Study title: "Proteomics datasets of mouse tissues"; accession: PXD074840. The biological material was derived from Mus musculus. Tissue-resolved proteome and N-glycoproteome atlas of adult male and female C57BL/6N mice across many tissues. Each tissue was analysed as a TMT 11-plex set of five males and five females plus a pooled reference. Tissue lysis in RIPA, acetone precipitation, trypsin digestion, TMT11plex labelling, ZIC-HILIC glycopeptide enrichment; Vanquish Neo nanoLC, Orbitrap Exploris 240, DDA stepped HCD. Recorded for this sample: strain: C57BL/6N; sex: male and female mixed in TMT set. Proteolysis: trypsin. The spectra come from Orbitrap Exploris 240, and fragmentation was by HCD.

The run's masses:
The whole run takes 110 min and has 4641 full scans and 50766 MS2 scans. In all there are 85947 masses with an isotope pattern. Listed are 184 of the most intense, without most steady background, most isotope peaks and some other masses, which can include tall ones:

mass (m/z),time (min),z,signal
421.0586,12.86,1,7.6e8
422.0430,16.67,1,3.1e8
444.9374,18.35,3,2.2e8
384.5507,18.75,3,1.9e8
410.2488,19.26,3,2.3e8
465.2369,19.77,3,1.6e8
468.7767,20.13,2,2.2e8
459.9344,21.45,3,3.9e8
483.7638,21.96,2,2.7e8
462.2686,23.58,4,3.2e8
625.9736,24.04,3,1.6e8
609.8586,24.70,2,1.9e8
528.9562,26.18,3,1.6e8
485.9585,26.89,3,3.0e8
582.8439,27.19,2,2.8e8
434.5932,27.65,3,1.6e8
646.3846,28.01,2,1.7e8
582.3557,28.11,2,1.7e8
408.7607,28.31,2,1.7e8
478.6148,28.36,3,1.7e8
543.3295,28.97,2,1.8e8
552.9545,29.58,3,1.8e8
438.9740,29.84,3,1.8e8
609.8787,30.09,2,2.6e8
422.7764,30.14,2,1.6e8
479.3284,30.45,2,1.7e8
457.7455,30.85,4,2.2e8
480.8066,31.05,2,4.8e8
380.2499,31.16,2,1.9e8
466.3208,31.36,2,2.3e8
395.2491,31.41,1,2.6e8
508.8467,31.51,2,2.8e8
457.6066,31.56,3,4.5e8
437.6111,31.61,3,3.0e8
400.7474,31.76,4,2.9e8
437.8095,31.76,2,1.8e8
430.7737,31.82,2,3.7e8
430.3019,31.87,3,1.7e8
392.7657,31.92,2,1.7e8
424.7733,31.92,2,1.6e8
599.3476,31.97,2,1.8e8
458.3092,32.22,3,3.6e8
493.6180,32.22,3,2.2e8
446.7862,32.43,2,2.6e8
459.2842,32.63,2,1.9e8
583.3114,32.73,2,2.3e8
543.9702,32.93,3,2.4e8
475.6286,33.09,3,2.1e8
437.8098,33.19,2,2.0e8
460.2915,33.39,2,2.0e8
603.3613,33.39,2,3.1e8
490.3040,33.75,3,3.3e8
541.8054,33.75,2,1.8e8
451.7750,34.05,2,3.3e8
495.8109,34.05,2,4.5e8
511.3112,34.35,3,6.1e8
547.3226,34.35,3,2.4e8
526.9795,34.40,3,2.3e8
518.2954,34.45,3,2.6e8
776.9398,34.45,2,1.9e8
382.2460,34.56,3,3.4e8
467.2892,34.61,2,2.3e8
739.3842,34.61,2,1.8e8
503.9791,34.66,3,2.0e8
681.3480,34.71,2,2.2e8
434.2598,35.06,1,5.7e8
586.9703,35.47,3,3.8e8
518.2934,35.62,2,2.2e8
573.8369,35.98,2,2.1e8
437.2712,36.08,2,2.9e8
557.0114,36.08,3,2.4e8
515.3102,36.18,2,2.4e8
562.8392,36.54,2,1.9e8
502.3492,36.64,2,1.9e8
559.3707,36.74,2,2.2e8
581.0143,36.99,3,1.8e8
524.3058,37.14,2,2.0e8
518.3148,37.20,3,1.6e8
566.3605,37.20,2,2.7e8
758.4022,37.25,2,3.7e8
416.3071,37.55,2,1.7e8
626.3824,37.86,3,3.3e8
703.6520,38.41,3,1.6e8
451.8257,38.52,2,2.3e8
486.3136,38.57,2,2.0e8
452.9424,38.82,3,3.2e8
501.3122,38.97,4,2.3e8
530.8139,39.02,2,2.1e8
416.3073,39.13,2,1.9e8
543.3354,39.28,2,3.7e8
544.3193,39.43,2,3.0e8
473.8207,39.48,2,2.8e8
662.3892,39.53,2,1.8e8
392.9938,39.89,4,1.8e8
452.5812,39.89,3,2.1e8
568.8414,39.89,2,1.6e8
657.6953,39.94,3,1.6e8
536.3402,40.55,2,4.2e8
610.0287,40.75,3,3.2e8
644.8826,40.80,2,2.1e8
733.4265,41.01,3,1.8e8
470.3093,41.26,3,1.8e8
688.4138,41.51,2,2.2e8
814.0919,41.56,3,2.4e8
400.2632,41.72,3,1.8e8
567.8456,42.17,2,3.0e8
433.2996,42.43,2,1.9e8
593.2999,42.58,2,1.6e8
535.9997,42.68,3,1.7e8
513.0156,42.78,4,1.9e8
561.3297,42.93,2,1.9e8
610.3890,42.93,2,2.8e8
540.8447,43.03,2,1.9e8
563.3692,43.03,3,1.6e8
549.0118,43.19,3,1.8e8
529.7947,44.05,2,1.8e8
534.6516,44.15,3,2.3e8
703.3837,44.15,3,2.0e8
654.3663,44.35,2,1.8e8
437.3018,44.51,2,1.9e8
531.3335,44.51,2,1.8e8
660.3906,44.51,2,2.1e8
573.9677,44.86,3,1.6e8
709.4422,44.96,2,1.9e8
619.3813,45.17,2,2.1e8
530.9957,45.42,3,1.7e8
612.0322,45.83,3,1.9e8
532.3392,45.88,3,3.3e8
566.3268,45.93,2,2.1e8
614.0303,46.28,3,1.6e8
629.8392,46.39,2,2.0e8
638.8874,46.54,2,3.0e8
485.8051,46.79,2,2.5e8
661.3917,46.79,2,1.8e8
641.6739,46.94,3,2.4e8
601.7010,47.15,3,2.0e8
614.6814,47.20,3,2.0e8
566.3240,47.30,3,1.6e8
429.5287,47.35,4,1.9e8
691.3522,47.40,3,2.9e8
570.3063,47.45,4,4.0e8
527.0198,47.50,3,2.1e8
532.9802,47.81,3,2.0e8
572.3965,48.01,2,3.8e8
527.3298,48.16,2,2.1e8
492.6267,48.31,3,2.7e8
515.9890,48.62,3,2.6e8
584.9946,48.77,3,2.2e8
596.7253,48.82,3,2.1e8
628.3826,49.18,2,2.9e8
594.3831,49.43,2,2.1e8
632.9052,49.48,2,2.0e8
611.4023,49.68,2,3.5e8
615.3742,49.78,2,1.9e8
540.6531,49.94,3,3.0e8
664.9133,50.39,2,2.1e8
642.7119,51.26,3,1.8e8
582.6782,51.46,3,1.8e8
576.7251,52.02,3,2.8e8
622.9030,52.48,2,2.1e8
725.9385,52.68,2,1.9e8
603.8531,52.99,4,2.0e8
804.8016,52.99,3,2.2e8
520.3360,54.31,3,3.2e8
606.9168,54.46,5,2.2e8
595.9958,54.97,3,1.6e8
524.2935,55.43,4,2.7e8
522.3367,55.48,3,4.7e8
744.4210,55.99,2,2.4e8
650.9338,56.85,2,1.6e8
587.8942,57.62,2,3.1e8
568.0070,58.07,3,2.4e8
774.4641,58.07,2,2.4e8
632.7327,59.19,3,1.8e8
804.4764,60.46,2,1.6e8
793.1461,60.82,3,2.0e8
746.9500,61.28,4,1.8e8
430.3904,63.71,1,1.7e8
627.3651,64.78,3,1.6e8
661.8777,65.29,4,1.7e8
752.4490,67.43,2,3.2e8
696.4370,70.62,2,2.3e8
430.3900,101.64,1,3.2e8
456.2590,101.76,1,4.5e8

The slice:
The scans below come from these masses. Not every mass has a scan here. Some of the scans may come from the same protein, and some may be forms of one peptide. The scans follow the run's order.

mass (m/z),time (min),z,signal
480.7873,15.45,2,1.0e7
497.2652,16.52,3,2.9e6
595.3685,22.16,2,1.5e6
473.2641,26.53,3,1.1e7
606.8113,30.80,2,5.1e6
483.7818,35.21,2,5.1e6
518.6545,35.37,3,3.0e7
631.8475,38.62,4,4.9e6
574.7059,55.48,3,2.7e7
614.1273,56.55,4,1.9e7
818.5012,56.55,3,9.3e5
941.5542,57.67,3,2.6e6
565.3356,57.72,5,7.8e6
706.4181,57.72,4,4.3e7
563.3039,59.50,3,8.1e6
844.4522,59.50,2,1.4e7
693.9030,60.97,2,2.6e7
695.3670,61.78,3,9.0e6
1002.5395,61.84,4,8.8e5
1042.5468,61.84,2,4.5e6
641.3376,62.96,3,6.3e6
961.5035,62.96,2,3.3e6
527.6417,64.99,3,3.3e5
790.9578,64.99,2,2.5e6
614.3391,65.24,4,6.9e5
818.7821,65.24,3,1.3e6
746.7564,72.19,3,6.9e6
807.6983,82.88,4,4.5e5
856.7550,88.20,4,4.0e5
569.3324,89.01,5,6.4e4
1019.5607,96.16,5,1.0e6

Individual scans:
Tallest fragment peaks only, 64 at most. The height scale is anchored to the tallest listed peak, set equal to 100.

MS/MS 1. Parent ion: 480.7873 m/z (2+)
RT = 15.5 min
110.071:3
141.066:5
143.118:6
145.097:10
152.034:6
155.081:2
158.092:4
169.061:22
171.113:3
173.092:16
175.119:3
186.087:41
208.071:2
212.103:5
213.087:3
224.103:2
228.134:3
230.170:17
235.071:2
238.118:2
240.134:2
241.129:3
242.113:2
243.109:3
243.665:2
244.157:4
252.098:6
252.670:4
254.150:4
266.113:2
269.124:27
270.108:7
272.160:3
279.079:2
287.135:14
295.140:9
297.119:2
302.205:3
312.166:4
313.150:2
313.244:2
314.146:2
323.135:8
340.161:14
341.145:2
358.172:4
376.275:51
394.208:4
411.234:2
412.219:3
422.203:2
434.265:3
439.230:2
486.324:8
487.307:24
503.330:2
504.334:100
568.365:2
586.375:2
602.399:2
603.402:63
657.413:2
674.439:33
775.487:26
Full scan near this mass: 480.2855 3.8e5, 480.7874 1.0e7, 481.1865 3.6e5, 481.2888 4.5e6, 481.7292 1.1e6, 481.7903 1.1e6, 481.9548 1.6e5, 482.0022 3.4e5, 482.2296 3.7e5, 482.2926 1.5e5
Fragment annotation: AV-CO internal 143.12; TA-CO internal 145.10; TA-H2O internal 155.08; a2 158.09; b2-NH3 169.06; AV internal 171.11; TA internal 173.09; b2 186.09; VQ internal 228.13; whole tag 230.17; TAV-H2O internal 254.15; b3-H2O 269.12; b3-NH3 270.11; TAV internal 272.16; b3 287.14; b4-H2O 340.16; b4-NH3 341.15; b4 358.17; y1 376.28; b5-H2O 439.23; y2-H2O 486.32; y2-NH3 487.31; y2 504.33; y3-NH3 586.38; y3 603.40; y4-NH3 657.41; y4 674.44; y5 775.49
Interpretation: GQTAVQK[TMT6plex] (very high)
Protein: Carbonyl reductase [NADPH] 1 (Cbr1, P48758)

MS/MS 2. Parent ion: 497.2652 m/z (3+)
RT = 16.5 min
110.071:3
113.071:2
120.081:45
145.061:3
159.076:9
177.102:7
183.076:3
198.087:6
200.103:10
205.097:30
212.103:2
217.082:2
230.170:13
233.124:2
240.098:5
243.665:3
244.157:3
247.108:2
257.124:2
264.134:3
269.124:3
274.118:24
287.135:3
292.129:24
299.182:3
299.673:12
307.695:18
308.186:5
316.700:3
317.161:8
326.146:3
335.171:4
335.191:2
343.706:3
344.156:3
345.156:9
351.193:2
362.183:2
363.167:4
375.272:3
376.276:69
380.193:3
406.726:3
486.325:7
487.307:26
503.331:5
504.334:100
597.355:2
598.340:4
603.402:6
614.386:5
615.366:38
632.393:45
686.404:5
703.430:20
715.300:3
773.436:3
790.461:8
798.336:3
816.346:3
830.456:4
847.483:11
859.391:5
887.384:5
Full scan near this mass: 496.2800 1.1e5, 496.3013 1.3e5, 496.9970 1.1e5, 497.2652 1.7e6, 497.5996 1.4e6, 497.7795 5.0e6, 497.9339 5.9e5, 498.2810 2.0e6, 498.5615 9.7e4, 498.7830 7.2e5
Compared with scan 1, the neutral mass is about 529.21 Da heavier. Shared peaks include scan 1's y1, y2 and y3. Moved by the same mass: that scan's b2 to 715.30 (b6 here), b3 to 816.35 (b7 here), b4 to 887.38 (b8 here).
Fragment annotation: a2 217.08; whole tag 230.17; y2-NH3++ 244.16; GQT-H2O internal 269.12; GQT internal 287.14; y1 376.28; y2-H2O 486.33; y2-NH3 487.31; y2 504.33; y3 603.40; b6 715.30; b7-H2O 798.34; b7 816.35; a8 859.39; b8 887.38
Interpretation: DEERGQTAVQK[TMT6plex] (very high)
Protein: Carbonyl reductase [NADPH] 1 (Cbr1, P48758)

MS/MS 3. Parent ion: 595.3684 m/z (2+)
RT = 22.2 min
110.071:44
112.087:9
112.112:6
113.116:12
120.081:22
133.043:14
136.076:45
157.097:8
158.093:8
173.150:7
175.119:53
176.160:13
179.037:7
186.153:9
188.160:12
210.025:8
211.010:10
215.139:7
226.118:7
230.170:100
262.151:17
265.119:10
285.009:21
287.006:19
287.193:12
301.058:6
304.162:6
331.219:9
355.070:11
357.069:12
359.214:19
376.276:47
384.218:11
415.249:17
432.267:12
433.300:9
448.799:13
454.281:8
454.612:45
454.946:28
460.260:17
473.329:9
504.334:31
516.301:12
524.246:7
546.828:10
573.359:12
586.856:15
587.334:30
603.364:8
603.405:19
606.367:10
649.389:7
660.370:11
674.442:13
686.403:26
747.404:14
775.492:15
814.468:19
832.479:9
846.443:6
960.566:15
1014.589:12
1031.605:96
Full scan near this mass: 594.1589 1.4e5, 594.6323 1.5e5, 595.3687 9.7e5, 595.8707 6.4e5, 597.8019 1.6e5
Against scan 1, the neutral mass is about 229.16 Da heavier. Recurring here: scan 1's y1, y2, y3, y4 and y5. Moved by the same mass: that scan's b2 to 415.25, b3 to 516.30, b4 to 587.33.
Fragment annotation: whole tag 230.17; b1 287.19; y1 376.28; b2 415.25; y2 504.33; b3 516.30; precursor-NH3++ 586.86; b4 587.33; y3 603.41; y4 674.44; b5 686.40; y5 775.49; b6 814.47
Interpretation: [TMT6plex]-GQTAVQK[TMT6plex] (very high)
Protein: Carbonyl reductase [NADPH] 1 (Cbr1, P48758)

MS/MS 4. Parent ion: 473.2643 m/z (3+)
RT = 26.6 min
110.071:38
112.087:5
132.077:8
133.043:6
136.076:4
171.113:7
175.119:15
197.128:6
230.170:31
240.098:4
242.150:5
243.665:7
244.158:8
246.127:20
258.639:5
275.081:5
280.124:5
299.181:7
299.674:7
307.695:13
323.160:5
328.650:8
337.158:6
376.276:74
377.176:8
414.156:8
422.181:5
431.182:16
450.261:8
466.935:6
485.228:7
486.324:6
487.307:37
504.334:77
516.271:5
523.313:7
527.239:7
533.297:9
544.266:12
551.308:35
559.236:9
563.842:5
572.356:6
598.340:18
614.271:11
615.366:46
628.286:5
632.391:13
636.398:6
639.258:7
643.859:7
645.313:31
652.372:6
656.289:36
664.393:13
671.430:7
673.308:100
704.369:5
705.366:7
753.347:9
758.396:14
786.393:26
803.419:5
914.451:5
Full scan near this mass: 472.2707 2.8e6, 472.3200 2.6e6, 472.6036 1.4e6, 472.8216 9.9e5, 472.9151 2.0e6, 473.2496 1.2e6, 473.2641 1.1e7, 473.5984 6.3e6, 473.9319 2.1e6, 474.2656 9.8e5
Fragment annotation: immonium R-NH3 112.09; immonium C(cam) 133.04; whole tag 230.17; LQ internal 242.15; y2-NH3++ 244.16; b2 275.08; b5++ 337.16; y1 376.28; b3-NH3 414.16; b3 431.18; y2-H2O 486.32; y2-NH3 487.31; y2 504.33; a4 516.27; b4-NH3 527.24; b4 544.27; y7-NH3++ 563.84; y7++ 572.36; y3-NH3 615.37; y3 632.39; y8-NH3++ 643.86; a5 645.31; y8++ 652.37; b5 673.31; a6 758.40; b6 786.39; b7 914.45
Interpretation: NC[Carbamidomethyl]RLELQQK[TMT6plex] (very high)
Protein: Carbonyl reductase [NADPH] 1 (Cbr1, P48758)

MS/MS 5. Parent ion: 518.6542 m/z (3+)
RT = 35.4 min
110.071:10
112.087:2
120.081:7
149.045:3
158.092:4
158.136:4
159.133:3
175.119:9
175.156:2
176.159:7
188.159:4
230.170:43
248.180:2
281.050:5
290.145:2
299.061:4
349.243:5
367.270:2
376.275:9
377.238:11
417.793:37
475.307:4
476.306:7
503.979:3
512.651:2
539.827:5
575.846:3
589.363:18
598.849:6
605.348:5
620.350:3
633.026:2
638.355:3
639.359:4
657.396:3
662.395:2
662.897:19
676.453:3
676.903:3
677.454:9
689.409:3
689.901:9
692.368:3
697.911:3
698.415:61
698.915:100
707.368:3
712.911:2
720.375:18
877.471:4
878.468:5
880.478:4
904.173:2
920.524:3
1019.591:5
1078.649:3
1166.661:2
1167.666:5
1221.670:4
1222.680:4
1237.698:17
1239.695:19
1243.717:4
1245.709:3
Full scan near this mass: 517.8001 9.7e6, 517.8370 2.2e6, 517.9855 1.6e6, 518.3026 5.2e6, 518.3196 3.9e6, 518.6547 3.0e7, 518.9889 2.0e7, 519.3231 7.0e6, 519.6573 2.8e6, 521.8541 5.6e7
Fragment annotation: immonium F 120.08; whole tag 230.17; a1 349.24; y2++ 367.27; y1 376.28; b1 377.24; y3++ 417.79; y4++ 475.31; b2 476.31; precursor-H2O+++ 512.65; y5++ 539.83; y6++ 589.36; b3 605.35; b4 720.38; y5 1078.65
Interpretation: [TMT6plex]-FVEDTK[TMT6plex]K[TMT6plex] (very high)
Protein: Carbonyl reductase [NADPH] 1 (Cbr1, P48758)

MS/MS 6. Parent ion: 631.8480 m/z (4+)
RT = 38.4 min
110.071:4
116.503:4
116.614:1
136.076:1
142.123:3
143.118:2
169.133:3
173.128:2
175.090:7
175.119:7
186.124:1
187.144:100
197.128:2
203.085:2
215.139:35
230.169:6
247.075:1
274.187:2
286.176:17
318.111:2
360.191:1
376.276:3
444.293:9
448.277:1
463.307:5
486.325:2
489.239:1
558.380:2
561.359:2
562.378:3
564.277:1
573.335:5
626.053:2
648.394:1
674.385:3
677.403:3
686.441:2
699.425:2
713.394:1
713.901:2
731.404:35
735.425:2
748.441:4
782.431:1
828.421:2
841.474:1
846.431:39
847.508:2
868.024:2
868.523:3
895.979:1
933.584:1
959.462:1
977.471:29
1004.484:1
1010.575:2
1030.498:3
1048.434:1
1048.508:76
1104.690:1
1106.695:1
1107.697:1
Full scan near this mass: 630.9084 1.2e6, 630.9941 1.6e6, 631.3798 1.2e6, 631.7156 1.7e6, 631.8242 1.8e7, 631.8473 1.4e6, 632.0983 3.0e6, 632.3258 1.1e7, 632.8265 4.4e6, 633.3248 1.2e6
Fragment annotation: immonium H 110.07; whole tag 230.17; b2 448.28; y2-H2O 486.33; b3 561.36; b4 648.39; y11++ 713.90; b5 735.43; y12++ 782.43
Interpretation: [TMT6plex]-AFLSSPEHVNRPINGN[Deamidated]GK[TMT6plex]Q (very low) or [TMT6plex]-AFLSSPEHVNRPIN[Deamidated]GNGK[TMT6plex]Q (very low) or [TMT6plex]-AFLSSPEHVNRPINGNGK[TMT6plex]Q[Deamidated] (very low)
Protein: Glutathione S-transferase P 1 (Gstp1, P19157) (or a close relative), if the peptide is right

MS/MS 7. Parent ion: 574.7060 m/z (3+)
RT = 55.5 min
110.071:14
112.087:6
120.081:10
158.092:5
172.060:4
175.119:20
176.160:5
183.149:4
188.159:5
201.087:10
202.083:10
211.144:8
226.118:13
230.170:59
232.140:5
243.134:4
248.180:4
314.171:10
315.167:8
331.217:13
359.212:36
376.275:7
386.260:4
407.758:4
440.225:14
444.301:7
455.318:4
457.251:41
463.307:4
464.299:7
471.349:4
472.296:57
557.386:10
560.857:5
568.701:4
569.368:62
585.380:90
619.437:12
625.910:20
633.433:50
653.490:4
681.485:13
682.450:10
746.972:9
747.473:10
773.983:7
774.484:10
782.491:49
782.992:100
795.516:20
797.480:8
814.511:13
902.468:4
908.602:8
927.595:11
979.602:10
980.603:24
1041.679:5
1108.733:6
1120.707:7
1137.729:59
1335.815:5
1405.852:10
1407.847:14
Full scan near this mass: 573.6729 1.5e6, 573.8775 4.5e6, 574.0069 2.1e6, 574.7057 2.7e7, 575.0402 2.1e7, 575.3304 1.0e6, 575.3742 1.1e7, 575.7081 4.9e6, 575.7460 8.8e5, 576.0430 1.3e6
Fragment annotation: immonium R-NH3 112.09; y1-NH3 158.09; y1 175.12; LP-CO internal 183.15; LP internal 211.14; PQ internal 226.12; whole tag 230.17; y2 232.14; a1 331.22; b1 359.21; y5++ 407.76; y4-NH3 440.23; a2 444.30; K[TMT6plex]P internal 455.32; y4 457.25; y6++ 464.30; IK[TMT6plex] internal 471.35; b2 472.30; a3 557.39; y8-NH3++ 560.86; precursor-H2O+++ 568.70; y8++ 569.37; b3 585.38; y9++ 625.91; b7++ 633.43; PLIK[TMT6plex] internal 681.49; y10++ 682.45; b5 795.52; y5-NH3 797.48; y5 814.51; b6 908.60; y6 927.60; y8-NH3 1120.71; y8 1137.73
Interpretation: [TMT6plex]-ELLPLIK[TMT6plex]PQGR (very high)
Protein: Carbonyl reductase [NADPH] 1 (Cbr1, P48758)

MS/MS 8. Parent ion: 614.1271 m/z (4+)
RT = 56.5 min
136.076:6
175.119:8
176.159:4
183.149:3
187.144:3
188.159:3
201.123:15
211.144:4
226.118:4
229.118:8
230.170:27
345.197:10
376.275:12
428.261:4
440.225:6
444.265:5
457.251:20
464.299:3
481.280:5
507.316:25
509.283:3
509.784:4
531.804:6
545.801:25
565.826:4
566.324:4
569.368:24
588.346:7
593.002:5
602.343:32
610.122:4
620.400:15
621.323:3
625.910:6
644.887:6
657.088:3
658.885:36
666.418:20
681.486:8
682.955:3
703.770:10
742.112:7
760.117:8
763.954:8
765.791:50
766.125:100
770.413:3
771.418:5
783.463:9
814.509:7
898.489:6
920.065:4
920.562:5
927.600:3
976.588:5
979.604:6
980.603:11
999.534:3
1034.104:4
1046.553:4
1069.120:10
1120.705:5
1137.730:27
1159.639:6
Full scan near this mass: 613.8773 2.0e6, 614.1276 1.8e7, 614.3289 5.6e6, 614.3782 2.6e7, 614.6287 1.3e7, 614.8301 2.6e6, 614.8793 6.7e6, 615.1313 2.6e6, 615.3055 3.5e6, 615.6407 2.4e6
Against scan 7, the neutral mass is about 731.38 Da heavier. The peaks in common include that scan's y1, y4, y5, y6, y6++, y8, y8++ and y9++.
Fragment annotation: y1 175.12; whole tag 230.17; b1 345.20; y4-NH3 440.23; b2 444.27; y4 457.25; y6++ 464.30; b4++ 481.28; b5++ 545.80; y8++ 569.37; b6++ 602.34; y9++ 625.91; b7++ 658.89; b11+++ 666.42; PLIK[TMT6plex] internal 681.49; y14+++ 703.77; b9++ 763.95; y5 814.51; y6 927.60; y8-NH3 1120.71; y8 1137.73
Interpretation: [TMT6plex]-DVC[Carbamidomethyl]K[TMT6plex]ELLPLIK[TMT6plex]PQGR (very high)
Protein: Carbonyl reductase [NADPH] 1 (Cbr1, P48758)

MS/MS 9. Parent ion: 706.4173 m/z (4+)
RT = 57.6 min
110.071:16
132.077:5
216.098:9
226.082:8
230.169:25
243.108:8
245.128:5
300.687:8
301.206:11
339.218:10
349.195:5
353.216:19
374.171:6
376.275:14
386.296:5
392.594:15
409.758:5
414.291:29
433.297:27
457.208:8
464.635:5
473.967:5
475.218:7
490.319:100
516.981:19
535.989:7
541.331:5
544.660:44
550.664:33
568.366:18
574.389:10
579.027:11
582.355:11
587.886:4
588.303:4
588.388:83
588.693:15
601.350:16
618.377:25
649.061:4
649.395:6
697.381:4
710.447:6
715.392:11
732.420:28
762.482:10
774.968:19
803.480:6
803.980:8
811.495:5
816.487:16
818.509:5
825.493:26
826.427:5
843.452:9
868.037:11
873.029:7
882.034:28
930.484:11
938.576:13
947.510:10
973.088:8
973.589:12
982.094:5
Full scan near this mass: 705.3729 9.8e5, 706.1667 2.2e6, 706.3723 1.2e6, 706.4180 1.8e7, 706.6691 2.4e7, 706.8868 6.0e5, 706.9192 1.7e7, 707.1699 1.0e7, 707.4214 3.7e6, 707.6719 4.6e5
Fragment annotation: immonium H 110.07; SQ internal 216.10; whole tag 230.17; QN internal 243.11; PF internal 245.13; b1 301.21; b5++ 353.22; PFE internal 374.17; y1 376.28; a2 386.30; b7+++ 392.59; b6++ 409.76; b2 414.29; y2 433.30; b9+++ 473.97; PFET internal 475.22; y3 490.32; b10+++ 516.98; b11+++ 550.66; b4 568.37; PFETL internal 588.30; b7++ 588.39; y4-NH3 601.35; y4 618.38; b9++ 710.45; y5-NH3 715.39; y5 732.42; PGHLK[TMT6plex] internal 762.48; b10++ 774.97; b11-H2O++ 816.49; b6 818.51; b11++ 825.49; y6-NH3 843.45; b12-H2O++ 873.03; b12++ 882.03; y7-NH3 930.48; b13++ 938.58; y7 947.51; b14-H2O++ 973.09; b14-H2O++ isotope 973.59; b14++ 982.09
Interpretation: [TMT6plex]-ALPGHLK[TMT6plex]PFETLLSQNQGGK[TMT6plex] (very high)
Protein: Glutathione S-transferase P 1 (Gstp1, P19157) (or a close relative)

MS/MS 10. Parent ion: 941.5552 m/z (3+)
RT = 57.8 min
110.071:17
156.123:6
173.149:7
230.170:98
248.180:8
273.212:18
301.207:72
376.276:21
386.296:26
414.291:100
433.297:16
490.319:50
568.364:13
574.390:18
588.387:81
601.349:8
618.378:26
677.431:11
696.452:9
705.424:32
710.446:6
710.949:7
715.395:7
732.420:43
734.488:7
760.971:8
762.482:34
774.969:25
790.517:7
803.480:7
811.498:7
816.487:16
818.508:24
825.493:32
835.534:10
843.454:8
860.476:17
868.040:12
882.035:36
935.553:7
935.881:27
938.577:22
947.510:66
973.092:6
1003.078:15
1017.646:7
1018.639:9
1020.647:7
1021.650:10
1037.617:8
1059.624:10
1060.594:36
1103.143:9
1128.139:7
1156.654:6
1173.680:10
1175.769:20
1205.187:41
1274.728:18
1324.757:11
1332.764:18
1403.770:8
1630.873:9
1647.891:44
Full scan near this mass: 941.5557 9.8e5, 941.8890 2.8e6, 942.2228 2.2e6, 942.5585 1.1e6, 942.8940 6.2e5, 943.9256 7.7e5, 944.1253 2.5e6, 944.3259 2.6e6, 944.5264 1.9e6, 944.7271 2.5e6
The same neutral mass as scan 9, in a different charge state and at about the same time. Recurring here: that scan's b12++, b13++, y1, y2, y3, y4, y5 and y7.
Fragment annotation: immonium H 110.07; whole tag 230.17; a1 273.21; b1 301.21; y1 376.28; a2 386.30; b2 414.29; y2 433.30; y3 490.32; b4 568.36; b7++ 588.39; y4-NH3 601.35; y4 618.38; a5 677.43; b5 705.42; b9++ 710.45; b9++ isotope 710.95; y5-NH3 715.40; y5 732.42; PGHLK[TMT6plex] internal 762.48; b10++ 774.97; a6 790.52; b11-H2O++ 816.49; b6 818.51; b11++ 825.49; y6-NH3 843.45; y6 860.48; b12++ 882.04; precursor-H2O+++ 935.55; precursor-NH3+++ 935.88; b13++ 938.58; y7 947.51; b14-H2O++ 973.09; y14++ 1003.08; b15-NH3++ 1037.62; y15++ 1059.62; y8 1060.59; b16++ 1103.14; y16++ 1128.14; y17++ 1156.65; y9 1173.68; b7 1175.77; y18++ 1205.19; y10 1274.73; y11 1403.77; y13-NH3 1630.87; y13 1647.89
Interpretation: [TMT6plex]-ALPGHLK[TMT6plex]PFETLLSQNQGGK[TMT6plex] (very high)
Protein: Glutathione S-transferase P 1 (Gstp1, P19157) (or a close relative)

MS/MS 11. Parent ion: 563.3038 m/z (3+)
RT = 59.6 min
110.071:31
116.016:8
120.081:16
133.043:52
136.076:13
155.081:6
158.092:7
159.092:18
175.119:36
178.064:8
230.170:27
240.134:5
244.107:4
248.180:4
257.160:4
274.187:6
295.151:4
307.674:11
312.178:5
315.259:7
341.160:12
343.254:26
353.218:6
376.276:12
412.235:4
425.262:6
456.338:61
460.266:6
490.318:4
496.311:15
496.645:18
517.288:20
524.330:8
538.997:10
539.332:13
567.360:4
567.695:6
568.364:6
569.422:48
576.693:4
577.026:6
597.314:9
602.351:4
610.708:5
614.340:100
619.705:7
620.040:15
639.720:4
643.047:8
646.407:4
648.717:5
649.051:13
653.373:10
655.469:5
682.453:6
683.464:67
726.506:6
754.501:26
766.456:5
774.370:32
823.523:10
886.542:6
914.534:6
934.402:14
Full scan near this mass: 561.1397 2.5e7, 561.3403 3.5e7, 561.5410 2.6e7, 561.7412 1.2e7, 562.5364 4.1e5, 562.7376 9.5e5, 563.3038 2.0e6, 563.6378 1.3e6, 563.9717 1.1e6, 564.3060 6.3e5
Fragment annotation: immonium C(cam) 133.04; PG internal 155.08; y1-NH3 158.09; immonium W 159.09; y1 175.12; whole tag 230.17; GW internal 244.11; y2-NH3 257.16; y2 274.19; y5++ 307.67; a1 315.26; PGW internal 341.16; b1 343.25; b2 456.34; y3 460.27; y4 517.29; b3 569.42; y5-NH3 597.31; y5 614.34; a4 655.47; b4 683.46; a5 726.51; b5 754.50; y6 774.37; a6 886.54; b6 914.53; y7 934.40
Interpretation: [TMT6plex]-ILLNAC[Carbamidomethyl]C[Carbamidomethyl]PGWVR (very high)
Protein: Carbonyl reductase [NADPH] 1 (Cbr1, P48758)

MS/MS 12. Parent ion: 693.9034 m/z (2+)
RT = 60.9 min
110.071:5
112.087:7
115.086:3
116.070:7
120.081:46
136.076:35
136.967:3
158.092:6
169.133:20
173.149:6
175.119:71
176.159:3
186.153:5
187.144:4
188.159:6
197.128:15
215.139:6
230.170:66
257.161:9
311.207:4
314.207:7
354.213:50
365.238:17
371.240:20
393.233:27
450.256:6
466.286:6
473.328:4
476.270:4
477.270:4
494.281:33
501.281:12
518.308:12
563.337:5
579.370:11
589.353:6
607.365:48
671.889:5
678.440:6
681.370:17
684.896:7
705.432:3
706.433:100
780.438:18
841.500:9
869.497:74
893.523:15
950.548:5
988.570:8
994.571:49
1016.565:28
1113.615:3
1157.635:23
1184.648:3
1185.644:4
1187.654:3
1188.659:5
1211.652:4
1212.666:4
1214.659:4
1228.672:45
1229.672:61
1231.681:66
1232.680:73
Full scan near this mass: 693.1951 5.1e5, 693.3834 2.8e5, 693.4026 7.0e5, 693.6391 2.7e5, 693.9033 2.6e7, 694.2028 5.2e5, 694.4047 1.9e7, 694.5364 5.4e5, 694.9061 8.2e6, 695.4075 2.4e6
Fragment annotation: immonium R-NH3 112.09; immonium F 120.08; immonium Y 136.08; y1-NH3 158.09; PV-CO internal 169.13; y1 175.12; TI-CO internal 187.14; PV internal 197.13; TI internal 215.14; whole tag 230.17; y2-NH3 257.16; TIV internal 314.21; y3-NH3 354.21; a1 365.24; y3 371.24; b1 393.23; a2 466.29; b2-H2O 476.27; TIVY internal 477.27; b2 494.28; y4-NH3 501.28; y4 518.31; a3 579.37; b3-H2O 589.35; b3 607.37; a4 678.44; y5 681.37; precursor-H2O++ 684.90; b4 706.43; y6 780.44; a5 841.50; b5 869.50; y7 893.52; a6 988.57; y8 994.57; b6 1016.57; b7 1113.62
Interpretation: [TMT6plex]-YTIVYFPVR (very high)
Protein: Glutathione S-transferase P 1 (Gstp1, P19157)

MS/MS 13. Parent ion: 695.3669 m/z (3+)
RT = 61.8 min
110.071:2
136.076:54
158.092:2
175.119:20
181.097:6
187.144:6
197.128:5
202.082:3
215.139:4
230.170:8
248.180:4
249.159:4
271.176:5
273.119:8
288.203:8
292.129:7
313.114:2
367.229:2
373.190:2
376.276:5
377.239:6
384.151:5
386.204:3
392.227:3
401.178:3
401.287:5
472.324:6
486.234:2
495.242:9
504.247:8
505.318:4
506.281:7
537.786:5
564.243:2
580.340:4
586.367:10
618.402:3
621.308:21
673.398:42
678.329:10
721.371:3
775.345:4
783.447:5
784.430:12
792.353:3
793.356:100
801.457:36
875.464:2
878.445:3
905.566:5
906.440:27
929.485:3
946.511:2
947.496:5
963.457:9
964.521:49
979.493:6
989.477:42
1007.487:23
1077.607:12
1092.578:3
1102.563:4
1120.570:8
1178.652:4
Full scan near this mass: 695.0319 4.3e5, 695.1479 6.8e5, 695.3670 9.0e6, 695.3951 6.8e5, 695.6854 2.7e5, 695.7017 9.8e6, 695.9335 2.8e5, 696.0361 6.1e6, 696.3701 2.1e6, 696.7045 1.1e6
Fragment annotation: immonium Y 136.08; y1-NH3 158.09; y1 175.12; LT-CO internal 187.14; LT-H2O internal 197.13; SN internal 202.08; LT internal 215.14; whole tag 230.17; y2-NH3 271.18; SNA internal 273.12; y2 288.20; YQ internal 292.13; b1 377.24; SNAI internal 386.20; y7-H2O++ 392.23; QSNA internal 401.18; y3 401.29; y4 472.32; b2 506.28; y5 586.37; b3 621.31; y6 673.40; b4 678.33; b5-H2O 775.35; y7-H2O 783.45; y7-NH3 784.43; b5 793.36; y7 801.46; a6 878.45; b6 906.44; y8-H2O 946.51; y8-NH3 947.50; y8 964.52; a7 979.49; b7-H2O 989.48; b7 1007.49; y9 1077.61; a8 1092.58; b8-H2O 1102.56; b8 1120.57; y10 1178.65
Interpretation: [TMT6plex]-FEDGDLTLYQSNAILR (very high)
Protein: Glutathione S-transferase P 1 (Gstp1, P19157) (or a close relative)

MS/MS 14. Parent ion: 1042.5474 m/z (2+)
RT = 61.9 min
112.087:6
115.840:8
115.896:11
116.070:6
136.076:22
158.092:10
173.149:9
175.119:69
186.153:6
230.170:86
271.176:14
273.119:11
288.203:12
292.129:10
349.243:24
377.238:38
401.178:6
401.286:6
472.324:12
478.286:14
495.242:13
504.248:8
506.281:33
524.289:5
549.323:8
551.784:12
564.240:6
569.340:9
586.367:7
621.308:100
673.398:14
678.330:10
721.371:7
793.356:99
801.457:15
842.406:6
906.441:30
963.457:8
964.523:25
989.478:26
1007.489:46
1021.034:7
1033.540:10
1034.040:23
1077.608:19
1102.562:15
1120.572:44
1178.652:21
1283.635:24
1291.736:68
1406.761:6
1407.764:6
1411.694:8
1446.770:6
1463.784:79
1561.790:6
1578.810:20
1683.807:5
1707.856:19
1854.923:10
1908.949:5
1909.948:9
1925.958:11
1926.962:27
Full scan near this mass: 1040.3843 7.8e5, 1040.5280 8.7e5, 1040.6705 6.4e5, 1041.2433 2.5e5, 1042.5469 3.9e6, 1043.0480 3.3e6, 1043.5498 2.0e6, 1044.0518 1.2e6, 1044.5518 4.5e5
The same neutral mass as scan 13, at another charge and at about the same time. The peaks in common include scan 13's y3, y4, y5, y6, y7, y8, y9 and y10.
Fragment annotation: immonium R-NH3 112.09; immonium Y 136.08; y1-NH3 158.09; y1 175.12; whole tag 230.17; y2-NH3 271.18; SNA internal 273.12; y2 288.20; YQ internal 292.13; a1 349.24; b1 377.24; QSNA internal 401.18; y3 401.29; y4 472.32; a2 478.29; b2 506.28; y5-NH3 569.34; y5 586.37; b3 621.31; y6 673.40; b4 678.33; b5 793.36; y7 801.46; b6 906.44; y8 964.52; b7-H2O 989.48; b7 1007.49; precursor-H2O++ 1033.54; precursor-NH3++ 1034.04; y9 1077.61; b8-H2O 1102.56; b8 1120.57; y10 1178.65; b9 1283.64; y11 1291.74; y12 1406.76; y12 isotope 1407.76; b10 1411.69; y13-NH3 1446.77; y13 1463.78; y14-NH3 1561.79; y14 1578.81; b13 1683.81; y15 1707.86
Interpretation: [TMT6plex]-FEDGDLTLYQSNAILR (very high)
Protein: Glutathione S-transferase P 1 (Gstp1, P19157) (or a close relative)

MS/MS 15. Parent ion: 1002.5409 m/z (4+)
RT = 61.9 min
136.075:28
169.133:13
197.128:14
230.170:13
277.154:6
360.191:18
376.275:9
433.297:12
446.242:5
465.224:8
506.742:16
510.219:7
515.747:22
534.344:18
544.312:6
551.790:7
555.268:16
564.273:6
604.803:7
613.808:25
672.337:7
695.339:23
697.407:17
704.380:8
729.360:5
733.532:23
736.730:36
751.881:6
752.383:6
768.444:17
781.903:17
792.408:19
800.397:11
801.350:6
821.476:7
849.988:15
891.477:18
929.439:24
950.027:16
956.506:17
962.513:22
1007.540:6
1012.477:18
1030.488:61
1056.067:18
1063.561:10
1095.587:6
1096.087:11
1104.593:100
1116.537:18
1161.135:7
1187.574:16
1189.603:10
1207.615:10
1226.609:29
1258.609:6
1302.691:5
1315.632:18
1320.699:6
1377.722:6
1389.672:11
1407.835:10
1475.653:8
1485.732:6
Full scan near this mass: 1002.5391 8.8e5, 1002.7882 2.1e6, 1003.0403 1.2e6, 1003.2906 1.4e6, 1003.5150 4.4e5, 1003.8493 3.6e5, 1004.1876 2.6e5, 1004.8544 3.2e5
Fragment annotation: immonium Y 136.08; PV-CO internal 169.13; PV internal 197.13; whole tag 230.17; YL internal 277.15; PVY internal 360.19; y1 376.28; PPDAE internal 510.22; PVYLA internal 544.31; b4 672.34; y15+++ 704.38; b5 729.36; y2 733.53; y16+++ 736.73; b6 800.40; y10++ 821.48; y11++ 849.99; b7 929.44; y13++ 950.03; y14++ 1007.54; b8-H2O 1012.48; b8 1030.49; y15++ 1056.07; y16-H2O++ 1095.59; y16-NH3++ 1096.09; y16++ 1104.59; y17++ 1161.14; b10 1226.61; b11 1389.67; y8 1407.84
Interpretation: [TMT6plex]-SPEEGAETPVYLALLPPDAEGPHGQFVQDK[TMT6plex]K[TMT6plex] (very high)
Protein: Carbonyl reductase [NADPH] 1 (Cbr1, P48758)

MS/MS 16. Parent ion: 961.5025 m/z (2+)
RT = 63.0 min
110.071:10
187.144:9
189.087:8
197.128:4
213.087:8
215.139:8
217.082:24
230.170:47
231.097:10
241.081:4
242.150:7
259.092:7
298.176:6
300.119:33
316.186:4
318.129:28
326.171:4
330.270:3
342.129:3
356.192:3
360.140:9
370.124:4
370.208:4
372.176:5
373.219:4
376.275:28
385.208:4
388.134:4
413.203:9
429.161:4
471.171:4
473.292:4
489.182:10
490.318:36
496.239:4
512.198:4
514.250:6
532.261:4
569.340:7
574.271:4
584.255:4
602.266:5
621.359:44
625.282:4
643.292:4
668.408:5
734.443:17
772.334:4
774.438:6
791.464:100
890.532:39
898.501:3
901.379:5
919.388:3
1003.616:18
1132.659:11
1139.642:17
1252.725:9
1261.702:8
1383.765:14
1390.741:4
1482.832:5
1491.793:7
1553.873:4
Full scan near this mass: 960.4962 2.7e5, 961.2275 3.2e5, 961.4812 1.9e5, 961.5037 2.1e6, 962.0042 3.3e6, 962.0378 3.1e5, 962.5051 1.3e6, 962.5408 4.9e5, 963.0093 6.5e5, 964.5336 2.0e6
Fragment annotation: TI-CO internal 187.14; a2 189.09; TI-H2O internal 197.13; ET-H2O internal 213.09; TI internal 215.14; b2 217.08; whole tag 230.17; ET internal 231.10; EE-H2O internal 241.08; EE internal 259.09; TIT-H2O internal 298.18; b3-H2O 300.12; TIT internal 316.19; b3 318.13; TEE-H2O internal 342.13; TEE internal 360.14; EEE-H2O internal 370.12; EEL internal 372.18; y1 376.28; EEE internal 388.13; b4-H2O 413.20; y2-NH3 473.29; TEEE internal 489.18; y2 490.32; b5-H2O 514.25; b5 532.26; y3 621.36; b6-H2O 643.29; y4 734.44; b7-H2O 772.33; y5-NH3 774.44; y5 791.46; y6 890.53; b8-H2O 901.38; b8 919.39; y7 1003.62; y8 1132.66; y9 1261.70; y10 1390.74; y11 1491.79
Interpretation: SETITEEELVGLMNK[TMT6plex] (very high)
Protein: Carbonyl reductase [NADPH] 1 (Cbr1, P48758)

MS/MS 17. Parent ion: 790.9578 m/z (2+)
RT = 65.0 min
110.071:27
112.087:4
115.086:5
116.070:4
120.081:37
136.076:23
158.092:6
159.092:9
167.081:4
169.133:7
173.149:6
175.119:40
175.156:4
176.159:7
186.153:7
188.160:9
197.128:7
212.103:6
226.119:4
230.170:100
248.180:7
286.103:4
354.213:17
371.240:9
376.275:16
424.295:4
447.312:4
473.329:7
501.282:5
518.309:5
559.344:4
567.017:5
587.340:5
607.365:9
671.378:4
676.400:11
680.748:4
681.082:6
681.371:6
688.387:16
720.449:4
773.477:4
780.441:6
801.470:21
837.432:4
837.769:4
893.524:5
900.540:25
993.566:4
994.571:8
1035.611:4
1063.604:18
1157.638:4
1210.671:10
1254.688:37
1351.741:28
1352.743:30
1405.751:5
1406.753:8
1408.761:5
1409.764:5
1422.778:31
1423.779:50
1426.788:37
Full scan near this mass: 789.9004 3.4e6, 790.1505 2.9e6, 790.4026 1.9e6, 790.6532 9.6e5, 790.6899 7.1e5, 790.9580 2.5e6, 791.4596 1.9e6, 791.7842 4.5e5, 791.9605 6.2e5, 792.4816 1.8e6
Compared with scan 12, this peptide measures about 194.11 Da heavier. Shared peaks include that scan's y1, y3, y4, y5, y6, y7 and y8. Moved by the same mass: scan 12's b1 to 587.34 (b3 here), b2 to 688.39 (b4 here), b3 to 801.47 (b5 here), b4 to 900.54 (b6 here), b5 to 1063.60 (b7 here).
Fragment annotation: immonium R-NH3 112.09; immonium F 120.08; immonium Y 136.08; y1-NH3 158.09; y1 175.12; whole tag 230.17; y3-NH3 354.21; y3 371.24; y4-NH3 501.28; y4 518.31; a3 559.34; b3 587.34; y5 681.37; b4 688.39; a5 773.48; y6 780.44; b5 801.47; y7 893.52; b6 900.54; y8 994.57; a7 1035.61; b7 1063.60; y9 1157.64; b8 1210.67; y10 1254.69
Interpretation: [TMT6plex]-PPYTIVYFPVR (very high)
Protein: Glutathione S-transferase P 1 (Gstp1, P19157)

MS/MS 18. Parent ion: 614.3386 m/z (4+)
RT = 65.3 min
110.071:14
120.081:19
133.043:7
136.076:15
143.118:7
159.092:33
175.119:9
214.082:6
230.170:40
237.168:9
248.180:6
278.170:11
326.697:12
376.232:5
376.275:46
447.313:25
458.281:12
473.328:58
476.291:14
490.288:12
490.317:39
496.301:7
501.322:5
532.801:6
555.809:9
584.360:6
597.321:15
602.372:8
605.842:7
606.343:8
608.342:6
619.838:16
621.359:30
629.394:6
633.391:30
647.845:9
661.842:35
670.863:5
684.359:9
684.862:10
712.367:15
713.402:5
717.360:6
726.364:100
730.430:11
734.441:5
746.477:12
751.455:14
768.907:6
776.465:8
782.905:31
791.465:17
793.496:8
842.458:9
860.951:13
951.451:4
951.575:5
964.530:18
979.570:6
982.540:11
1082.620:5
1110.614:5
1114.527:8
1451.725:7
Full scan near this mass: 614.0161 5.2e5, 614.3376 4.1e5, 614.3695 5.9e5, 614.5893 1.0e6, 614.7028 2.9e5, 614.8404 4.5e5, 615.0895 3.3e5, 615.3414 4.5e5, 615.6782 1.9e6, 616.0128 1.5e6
Relative to scan 16, this peptide measures about 532.33 Da heavier. The peaks in common include scan 16's y1, y2, y3, y4 and y5. Shifted by that mass: that scan's b8 to 1451.73 (b10 here).
Fragment annotation: immonium F 120.08; whole tag 230.17; y1 376.28; y2 490.32; b7++ 532.80; b8++ 597.32; y3 621.36; b9++ 661.84; b10-H2O++ 717.36; b10++ 726.36; y4 734.44; b11++ 782.91; y5 791.47; b13++ 860.95; b10 1451.73
Interpretation: [TMT6plex]-FRSETITEEELVGLMNK[TMT6plex] (very high)
Protein: Carbonyl reductase [NADPH] 1 (Cbr1, P48758)

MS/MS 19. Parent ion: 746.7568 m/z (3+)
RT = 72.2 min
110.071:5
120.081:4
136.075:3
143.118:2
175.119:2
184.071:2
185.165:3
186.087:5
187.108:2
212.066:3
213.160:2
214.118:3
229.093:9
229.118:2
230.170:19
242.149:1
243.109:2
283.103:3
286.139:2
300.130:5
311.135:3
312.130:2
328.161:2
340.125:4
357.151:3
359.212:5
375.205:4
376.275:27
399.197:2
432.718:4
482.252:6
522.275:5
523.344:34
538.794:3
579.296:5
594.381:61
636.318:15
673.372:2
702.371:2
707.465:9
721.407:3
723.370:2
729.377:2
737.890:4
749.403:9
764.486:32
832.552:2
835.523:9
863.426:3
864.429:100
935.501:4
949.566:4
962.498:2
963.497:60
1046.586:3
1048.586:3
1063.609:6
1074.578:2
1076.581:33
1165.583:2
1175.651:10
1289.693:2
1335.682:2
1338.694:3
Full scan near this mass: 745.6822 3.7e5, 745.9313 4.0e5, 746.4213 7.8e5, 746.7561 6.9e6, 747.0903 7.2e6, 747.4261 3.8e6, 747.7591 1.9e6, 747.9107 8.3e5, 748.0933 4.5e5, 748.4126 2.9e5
Fragment annotation: immonium F 120.08; immonium Y 136.08; VL-CO internal 185.17; NA internal 186.09; VL internal 213.16; VN internal 214.12; NN internal 229.09; LD internal 229.12; whole tag 230.17; AGI internal 242.15; NAG internal 243.11; GLD internal 286.14; NNA internal 300.13; VNN internal 328.16; NNAG internal 357.15; b1 359.21; y1 376.28; VNNA internal 399.20; b2 522.28; y2 523.34; b3 579.30; y3 594.38; b4 636.32; y4 707.47; a5 721.41; b5 749.40; y5 764.49; y6 835.52; b6 864.43; a7 935.50; y7 949.57; b7 963.50; y8-NH3 1046.59; a8 1048.59; y8 1063.61; b8 1076.58; b9 1175.65; b10 1289.69
Interpretation: [TMT6plex]-EYGGLDVLVNNAGIAFK[TMT6plex] (very high)
Protein: Carbonyl reductase [NADPH] 1 (Cbr1, P48758)

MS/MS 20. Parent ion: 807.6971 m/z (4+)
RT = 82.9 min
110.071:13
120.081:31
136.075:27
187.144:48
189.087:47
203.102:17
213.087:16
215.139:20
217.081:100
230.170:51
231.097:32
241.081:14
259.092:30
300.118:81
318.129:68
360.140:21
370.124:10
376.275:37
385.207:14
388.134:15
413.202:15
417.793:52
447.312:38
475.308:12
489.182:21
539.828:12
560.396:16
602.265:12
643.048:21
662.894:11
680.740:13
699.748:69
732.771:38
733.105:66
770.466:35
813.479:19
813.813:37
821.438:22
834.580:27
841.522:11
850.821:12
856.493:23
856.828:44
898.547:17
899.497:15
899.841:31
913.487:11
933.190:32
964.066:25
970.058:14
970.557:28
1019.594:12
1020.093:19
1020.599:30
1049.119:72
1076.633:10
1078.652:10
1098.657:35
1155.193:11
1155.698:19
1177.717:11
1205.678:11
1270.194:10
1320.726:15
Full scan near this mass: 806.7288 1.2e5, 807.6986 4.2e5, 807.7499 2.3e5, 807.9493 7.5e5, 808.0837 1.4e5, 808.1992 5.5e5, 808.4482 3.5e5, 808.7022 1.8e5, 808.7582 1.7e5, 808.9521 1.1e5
Relative to scan 16, this peptide measures about 1305.77 Da heavier. Recurring here: that scan's b2, b3 and y1.
Fragment annotation: immonium F 120.08; TI-CO internal 187.14; a2 189.09; ET-CO internal 203.10; ET-H2O internal 213.09; TI internal 215.14; b2 217.08; whole tag 230.17; ET internal 231.10; EE-H2O internal 241.08; EE internal 259.09; b3-H2O 300.12; b3 318.13; TEE internal 360.14; EEE-H2O internal 370.12; y1 376.28; EEE internal 388.13; b4-H2O 413.20; y3++ 417.79; y4++ 475.31; TEEE internal 489.18; y5++ 539.83; y10+++ 643.05; y7++ 662.89; y11+++ 680.74; y12+++ 699.75; y13+++ 732.77; y13+++ isotope 733.11; y14+++ 770.47; y15+++ 813.48; y15+++ isotope 813.81; y3 834.58; y8++ 841.52; y16+++ 856.49; y16+++ isotope 856.83; y9++ 898.55; y18+++ 933.19; y10++ 964.07; y11++ 1020.60; y12++ 1049.12; y5 1078.65; y13++ 1098.66; y14++ 1155.19; y14++ isotope 1155.70; y6 1177.72
Interpretation: SETITEEELVGLMNK[TMT6plex]FVEDTK[TMT6plex]K[TMT6plex] (very high)
Protein: Carbonyl reductase [NADPH] 1 (Cbr1, P48758)

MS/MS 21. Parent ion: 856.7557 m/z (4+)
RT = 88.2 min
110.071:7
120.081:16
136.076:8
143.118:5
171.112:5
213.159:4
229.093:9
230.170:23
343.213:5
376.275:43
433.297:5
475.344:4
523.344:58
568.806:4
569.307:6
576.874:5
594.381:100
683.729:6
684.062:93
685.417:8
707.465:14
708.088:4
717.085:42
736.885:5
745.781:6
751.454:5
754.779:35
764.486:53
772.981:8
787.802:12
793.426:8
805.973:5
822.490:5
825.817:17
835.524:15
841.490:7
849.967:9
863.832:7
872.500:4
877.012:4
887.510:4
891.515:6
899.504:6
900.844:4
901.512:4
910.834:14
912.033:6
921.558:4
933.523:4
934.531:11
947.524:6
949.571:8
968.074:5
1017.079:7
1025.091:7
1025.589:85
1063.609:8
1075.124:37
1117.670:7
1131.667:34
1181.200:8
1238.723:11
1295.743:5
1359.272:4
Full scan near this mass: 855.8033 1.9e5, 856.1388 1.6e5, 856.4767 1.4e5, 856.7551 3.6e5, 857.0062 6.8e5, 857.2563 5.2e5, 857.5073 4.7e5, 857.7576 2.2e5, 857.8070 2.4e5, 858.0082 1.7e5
Against scan 19, this peptide measures about 1185.75 Da heavier. The peaks in common include that scan's y1, y2, y3, y4, y5, y6, y7 and y8.
Fragment annotation: immonium F 120.08; immonium Y 136.08; GL-CO internal 143.12; GL internal 171.11; VL internal 213.16; NN internal 229.09; whole tag 230.17; b4++ 343.21; y1 376.28; y2 523.34; y3 594.38; b14+++ 684.06; b4 685.42; y4 707.47; b15+++ 717.09; b16+++ 754.78; y5 764.49; b9++ 772.98; b17+++ 787.80; b18+++ 825.82; y6 835.52; b19+++ 863.83; b20+++ 887.51; y7 949.57; b13++ 968.07; b14-NH3++ 1017.08; b14++ 1025.59; y8 1063.61; b15++ 1075.12; b16++ 1131.67; b17++ 1181.20; b21++ 1359.27
Interpretation: [TMT6plex]-ALRDFLLK[TMT6plex]EYGGLDVLVNNAGIAFK[TMT6plex] (very high)
Protein: Carbonyl reductase [NADPH] 1 (Cbr1, P48758)

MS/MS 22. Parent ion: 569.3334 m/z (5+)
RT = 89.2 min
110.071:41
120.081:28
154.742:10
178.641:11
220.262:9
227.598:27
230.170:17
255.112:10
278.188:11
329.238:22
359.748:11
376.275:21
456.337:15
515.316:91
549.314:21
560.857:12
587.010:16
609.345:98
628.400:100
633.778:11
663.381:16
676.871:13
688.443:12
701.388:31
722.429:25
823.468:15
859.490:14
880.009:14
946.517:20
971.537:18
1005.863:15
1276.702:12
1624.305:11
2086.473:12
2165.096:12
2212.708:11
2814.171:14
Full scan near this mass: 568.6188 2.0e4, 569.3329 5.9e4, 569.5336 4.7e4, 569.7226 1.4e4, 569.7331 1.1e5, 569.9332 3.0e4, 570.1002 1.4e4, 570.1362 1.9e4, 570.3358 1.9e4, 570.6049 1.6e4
Fragment annotation: immonium H 110.07; whole tag 230.17; b1 329.24; b2 515.32; y12+++ 549.31; y13+++ 587.01; y5 609.35; b3 628.40; y16+++ 701.39; y6 722.43; y12++ 823.47; y7 859.49; y13++ 880.01; y8 946.52; b6 971.54
Interpretation: [TMT6plex]-VWLIDDILDK[TMT6plex]INSHLPSHIR (very high)
Protein: Pseudouridylate synthase 1 homolog (Pus1, Q9WU56)

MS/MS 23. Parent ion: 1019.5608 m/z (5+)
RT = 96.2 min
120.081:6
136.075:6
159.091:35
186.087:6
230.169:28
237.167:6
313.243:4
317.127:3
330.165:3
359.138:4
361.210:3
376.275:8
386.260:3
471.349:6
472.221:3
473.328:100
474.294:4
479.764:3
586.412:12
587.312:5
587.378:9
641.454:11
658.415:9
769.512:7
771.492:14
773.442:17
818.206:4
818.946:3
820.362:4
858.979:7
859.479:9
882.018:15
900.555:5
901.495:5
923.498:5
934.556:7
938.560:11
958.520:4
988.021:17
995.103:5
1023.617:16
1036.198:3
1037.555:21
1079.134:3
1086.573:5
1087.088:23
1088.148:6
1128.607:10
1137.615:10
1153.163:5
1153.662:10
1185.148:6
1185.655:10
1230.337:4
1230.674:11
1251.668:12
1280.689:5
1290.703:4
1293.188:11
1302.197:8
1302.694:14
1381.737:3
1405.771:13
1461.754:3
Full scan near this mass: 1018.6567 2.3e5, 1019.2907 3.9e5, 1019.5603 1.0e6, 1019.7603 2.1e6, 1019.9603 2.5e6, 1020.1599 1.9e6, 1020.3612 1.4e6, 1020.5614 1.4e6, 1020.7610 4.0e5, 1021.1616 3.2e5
Fragment annotation: immonium Y 136.08; immonium W 159.09; QG internal 186.09; whole tag 230.17; y2++ 237.17; MQG internal 317.13; TID internal 330.17; PTC[Carbamidomethyl] internal 359.14; b1 361.21; y1 376.28; LK[TMT6plex] internal 471.35; PTC[Carbamidomethyl]L internal 472.22; y2 473.33; b2 474.29; y3 586.41; b3 587.38; GLLK[TMT6plex] internal 641.45; b4 658.42; y5 771.49; b5 773.44; b11++ 858.98; b11++ isotope 859.48; y11++ 882.02; b6 901.50; b12++ 923.50; y6 934.56; y12++ 938.56; b7 958.52; b13++ 988.02; y13++ 995.10; y14++ 1023.62; b14++ 1037.56; y15-NH3++ 1079.13; b8 1086.57; b15++ 1087.09; b16-H2O++ 1128.61; b16++ 1137.62; y16++ 1153.16; y16++ isotope 1153.66; b17-H2O++ 1185.15; b17-H2O++ isotope 1185.66; b26+++ 1230.34; b26+++ isotope 1230.67; b18++ 1251.67; y9-H2O 1290.70; b19-H2O++ 1293.19; b19++ 1302.20; b19++ isotope 1302.69; y10 1405.77
Interpretation: [TMT6plex]-MLLADQGQSWK[TMT6plex]EEVVTIDTWMQGLLK[TMT6plex]PTC[Carbamidomethyl]LYGQLPK[TMT6plex] (very high)
Protein: Glutathione S-transferase P 1 (Gstp1, P19157) (or a close relative)

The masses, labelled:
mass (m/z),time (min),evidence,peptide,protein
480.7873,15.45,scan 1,GQTAVQK[TMT6plex],Cbr1
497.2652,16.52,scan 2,DEERGQTAVQK[TMT6plex],Cbr1
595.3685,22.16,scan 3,[TMT6plex]-GQTAVQK[TMT6plex],Cbr1
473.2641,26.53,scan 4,NC[Carbamidomethyl]RLELQQK[TMT6plex],Cbr1
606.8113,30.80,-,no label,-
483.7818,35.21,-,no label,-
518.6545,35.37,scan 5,[TMT6plex]-FVEDTK[TMT6plex]K[TMT6plex],Cbr1
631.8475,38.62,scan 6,[TMT6plex]-AFLSSPEHVNRPINGN[Deamidated]GK[TMT6plex]Q (only a guess),"Gstp1 (or a close relative), if the peptide is right"
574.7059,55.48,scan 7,[TMT6plex]-ELLPLIK[TMT6plex]PQGR,Cbr1
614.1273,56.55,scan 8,[TMT6plex]-DVC[Carbamidomethyl]K[TMT6plex]ELLPLIK[TMT6plex]PQGR,Cbr1
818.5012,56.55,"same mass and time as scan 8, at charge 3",[TMT6plex]-DVC[Carbamidomethyl]K[TMT6plex]ELLPLIK[TMT6plex]PQGR,Cbr1
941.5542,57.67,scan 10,[TMT6plex]-ALPGHLK[TMT6plex]PFETLLSQNQGGK[TMT6plex],Gstp1 (or a close relative)
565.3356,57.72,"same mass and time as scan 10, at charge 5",[TMT6plex]-ALPGHLK[TMT6plex]PFETLLSQNQGGK[TMT6plex],Gstp1 (or a close relative)
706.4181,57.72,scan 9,[TMT6plex]-ALPGHLK[TMT6plex]PFETLLSQNQGGK[TMT6plex],Gstp1 (or a close relative)
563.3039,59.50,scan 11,[TMT6plex]-ILLNAC[Carbamidomethyl]C[Carbamidomethyl]PGWVR,Cbr1
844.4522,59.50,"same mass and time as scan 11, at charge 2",[TMT6plex]-ILLNAC[Carbamidomethyl]C[Carbamidomethyl]PGWVR,Cbr1
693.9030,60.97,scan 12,[TMT6plex]-YTIVYFPVR,Gstp1
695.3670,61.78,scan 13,[TMT6plex]-FEDGDLTLYQSNAILR,Gstp1 (or a close relative)
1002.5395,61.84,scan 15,[TMT6plex]-SPEEGAETPVYLALLPPDAEGPHGQFVQDK[TMT6plex]K[TMT6plex],Cbr1
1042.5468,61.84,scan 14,[TMT6plex]-FEDGDLTLYQSNAILR,Gstp1 (or a close relative)
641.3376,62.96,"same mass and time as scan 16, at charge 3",SETITEEELVGLMNK[TMT6plex],Cbr1
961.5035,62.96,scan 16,SETITEEELVGLMNK[TMT6plex],Cbr1
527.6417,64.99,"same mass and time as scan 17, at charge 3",[TMT6plex]-PPYTIVYFPVR,Gstp1
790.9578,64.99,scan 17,[TMT6plex]-PPYTIVYFPVR,Gstp1
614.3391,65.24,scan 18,[TMT6plex]-FRSETITEEELVGLMNK[TMT6plex],Cbr1
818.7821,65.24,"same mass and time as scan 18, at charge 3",[TMT6plex]-FRSETITEEELVGLMNK[TMT6plex],Cbr1
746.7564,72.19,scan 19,[TMT6plex]-EYGGLDVLVNNAGIAFK[TMT6plex],Cbr1
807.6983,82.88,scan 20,SETITEEELVGLMNK[TMT6plex]FVEDTK[TMT6plex]K[TMT6plex],Cbr1
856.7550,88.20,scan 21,[TMT6plex]-ALRDFLLK[TMT6plex]EYGGLDVLVNNAGIAFK[TMT6plex],Cbr1
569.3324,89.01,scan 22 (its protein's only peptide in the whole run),[TMT6plex]-VWLIDDILDK[TMT6plex]INSHLPSHIR,Pus1 (rests on one peptide)
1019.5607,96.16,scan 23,[TMT6plex]-MLLADQGQSWK[TMT6plex]EEVVTIDTWMQGLLK[TMT6plex]PTC[Carbamidomethyl]LYGQLPK[TMT6plex],Gstp1 (or a close relative)

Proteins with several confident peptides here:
- Scans 1, 2, 3, 4, 5, 7, 8, 11, 15, 16, 18, 19, 20 and 21: 13 peptides of Carbonyl reductase [NADPH] 1 (Cbr1, P48758). These scans cover residues 39-49, 72-96, 120-134, 149-181, 221-232 and 243-273 of its 277 residues.
- Scans 9, 10, 12, 13, 14, 17 and 23: 5 peptides of Glutathione S-transferase P 1 (Gstp1, P19157). These scans cover residues 2-12, 20-71 and 122-141 of its 210 residues. 3 of the peptides could also come from a close relative. Scan 6 may belong here too.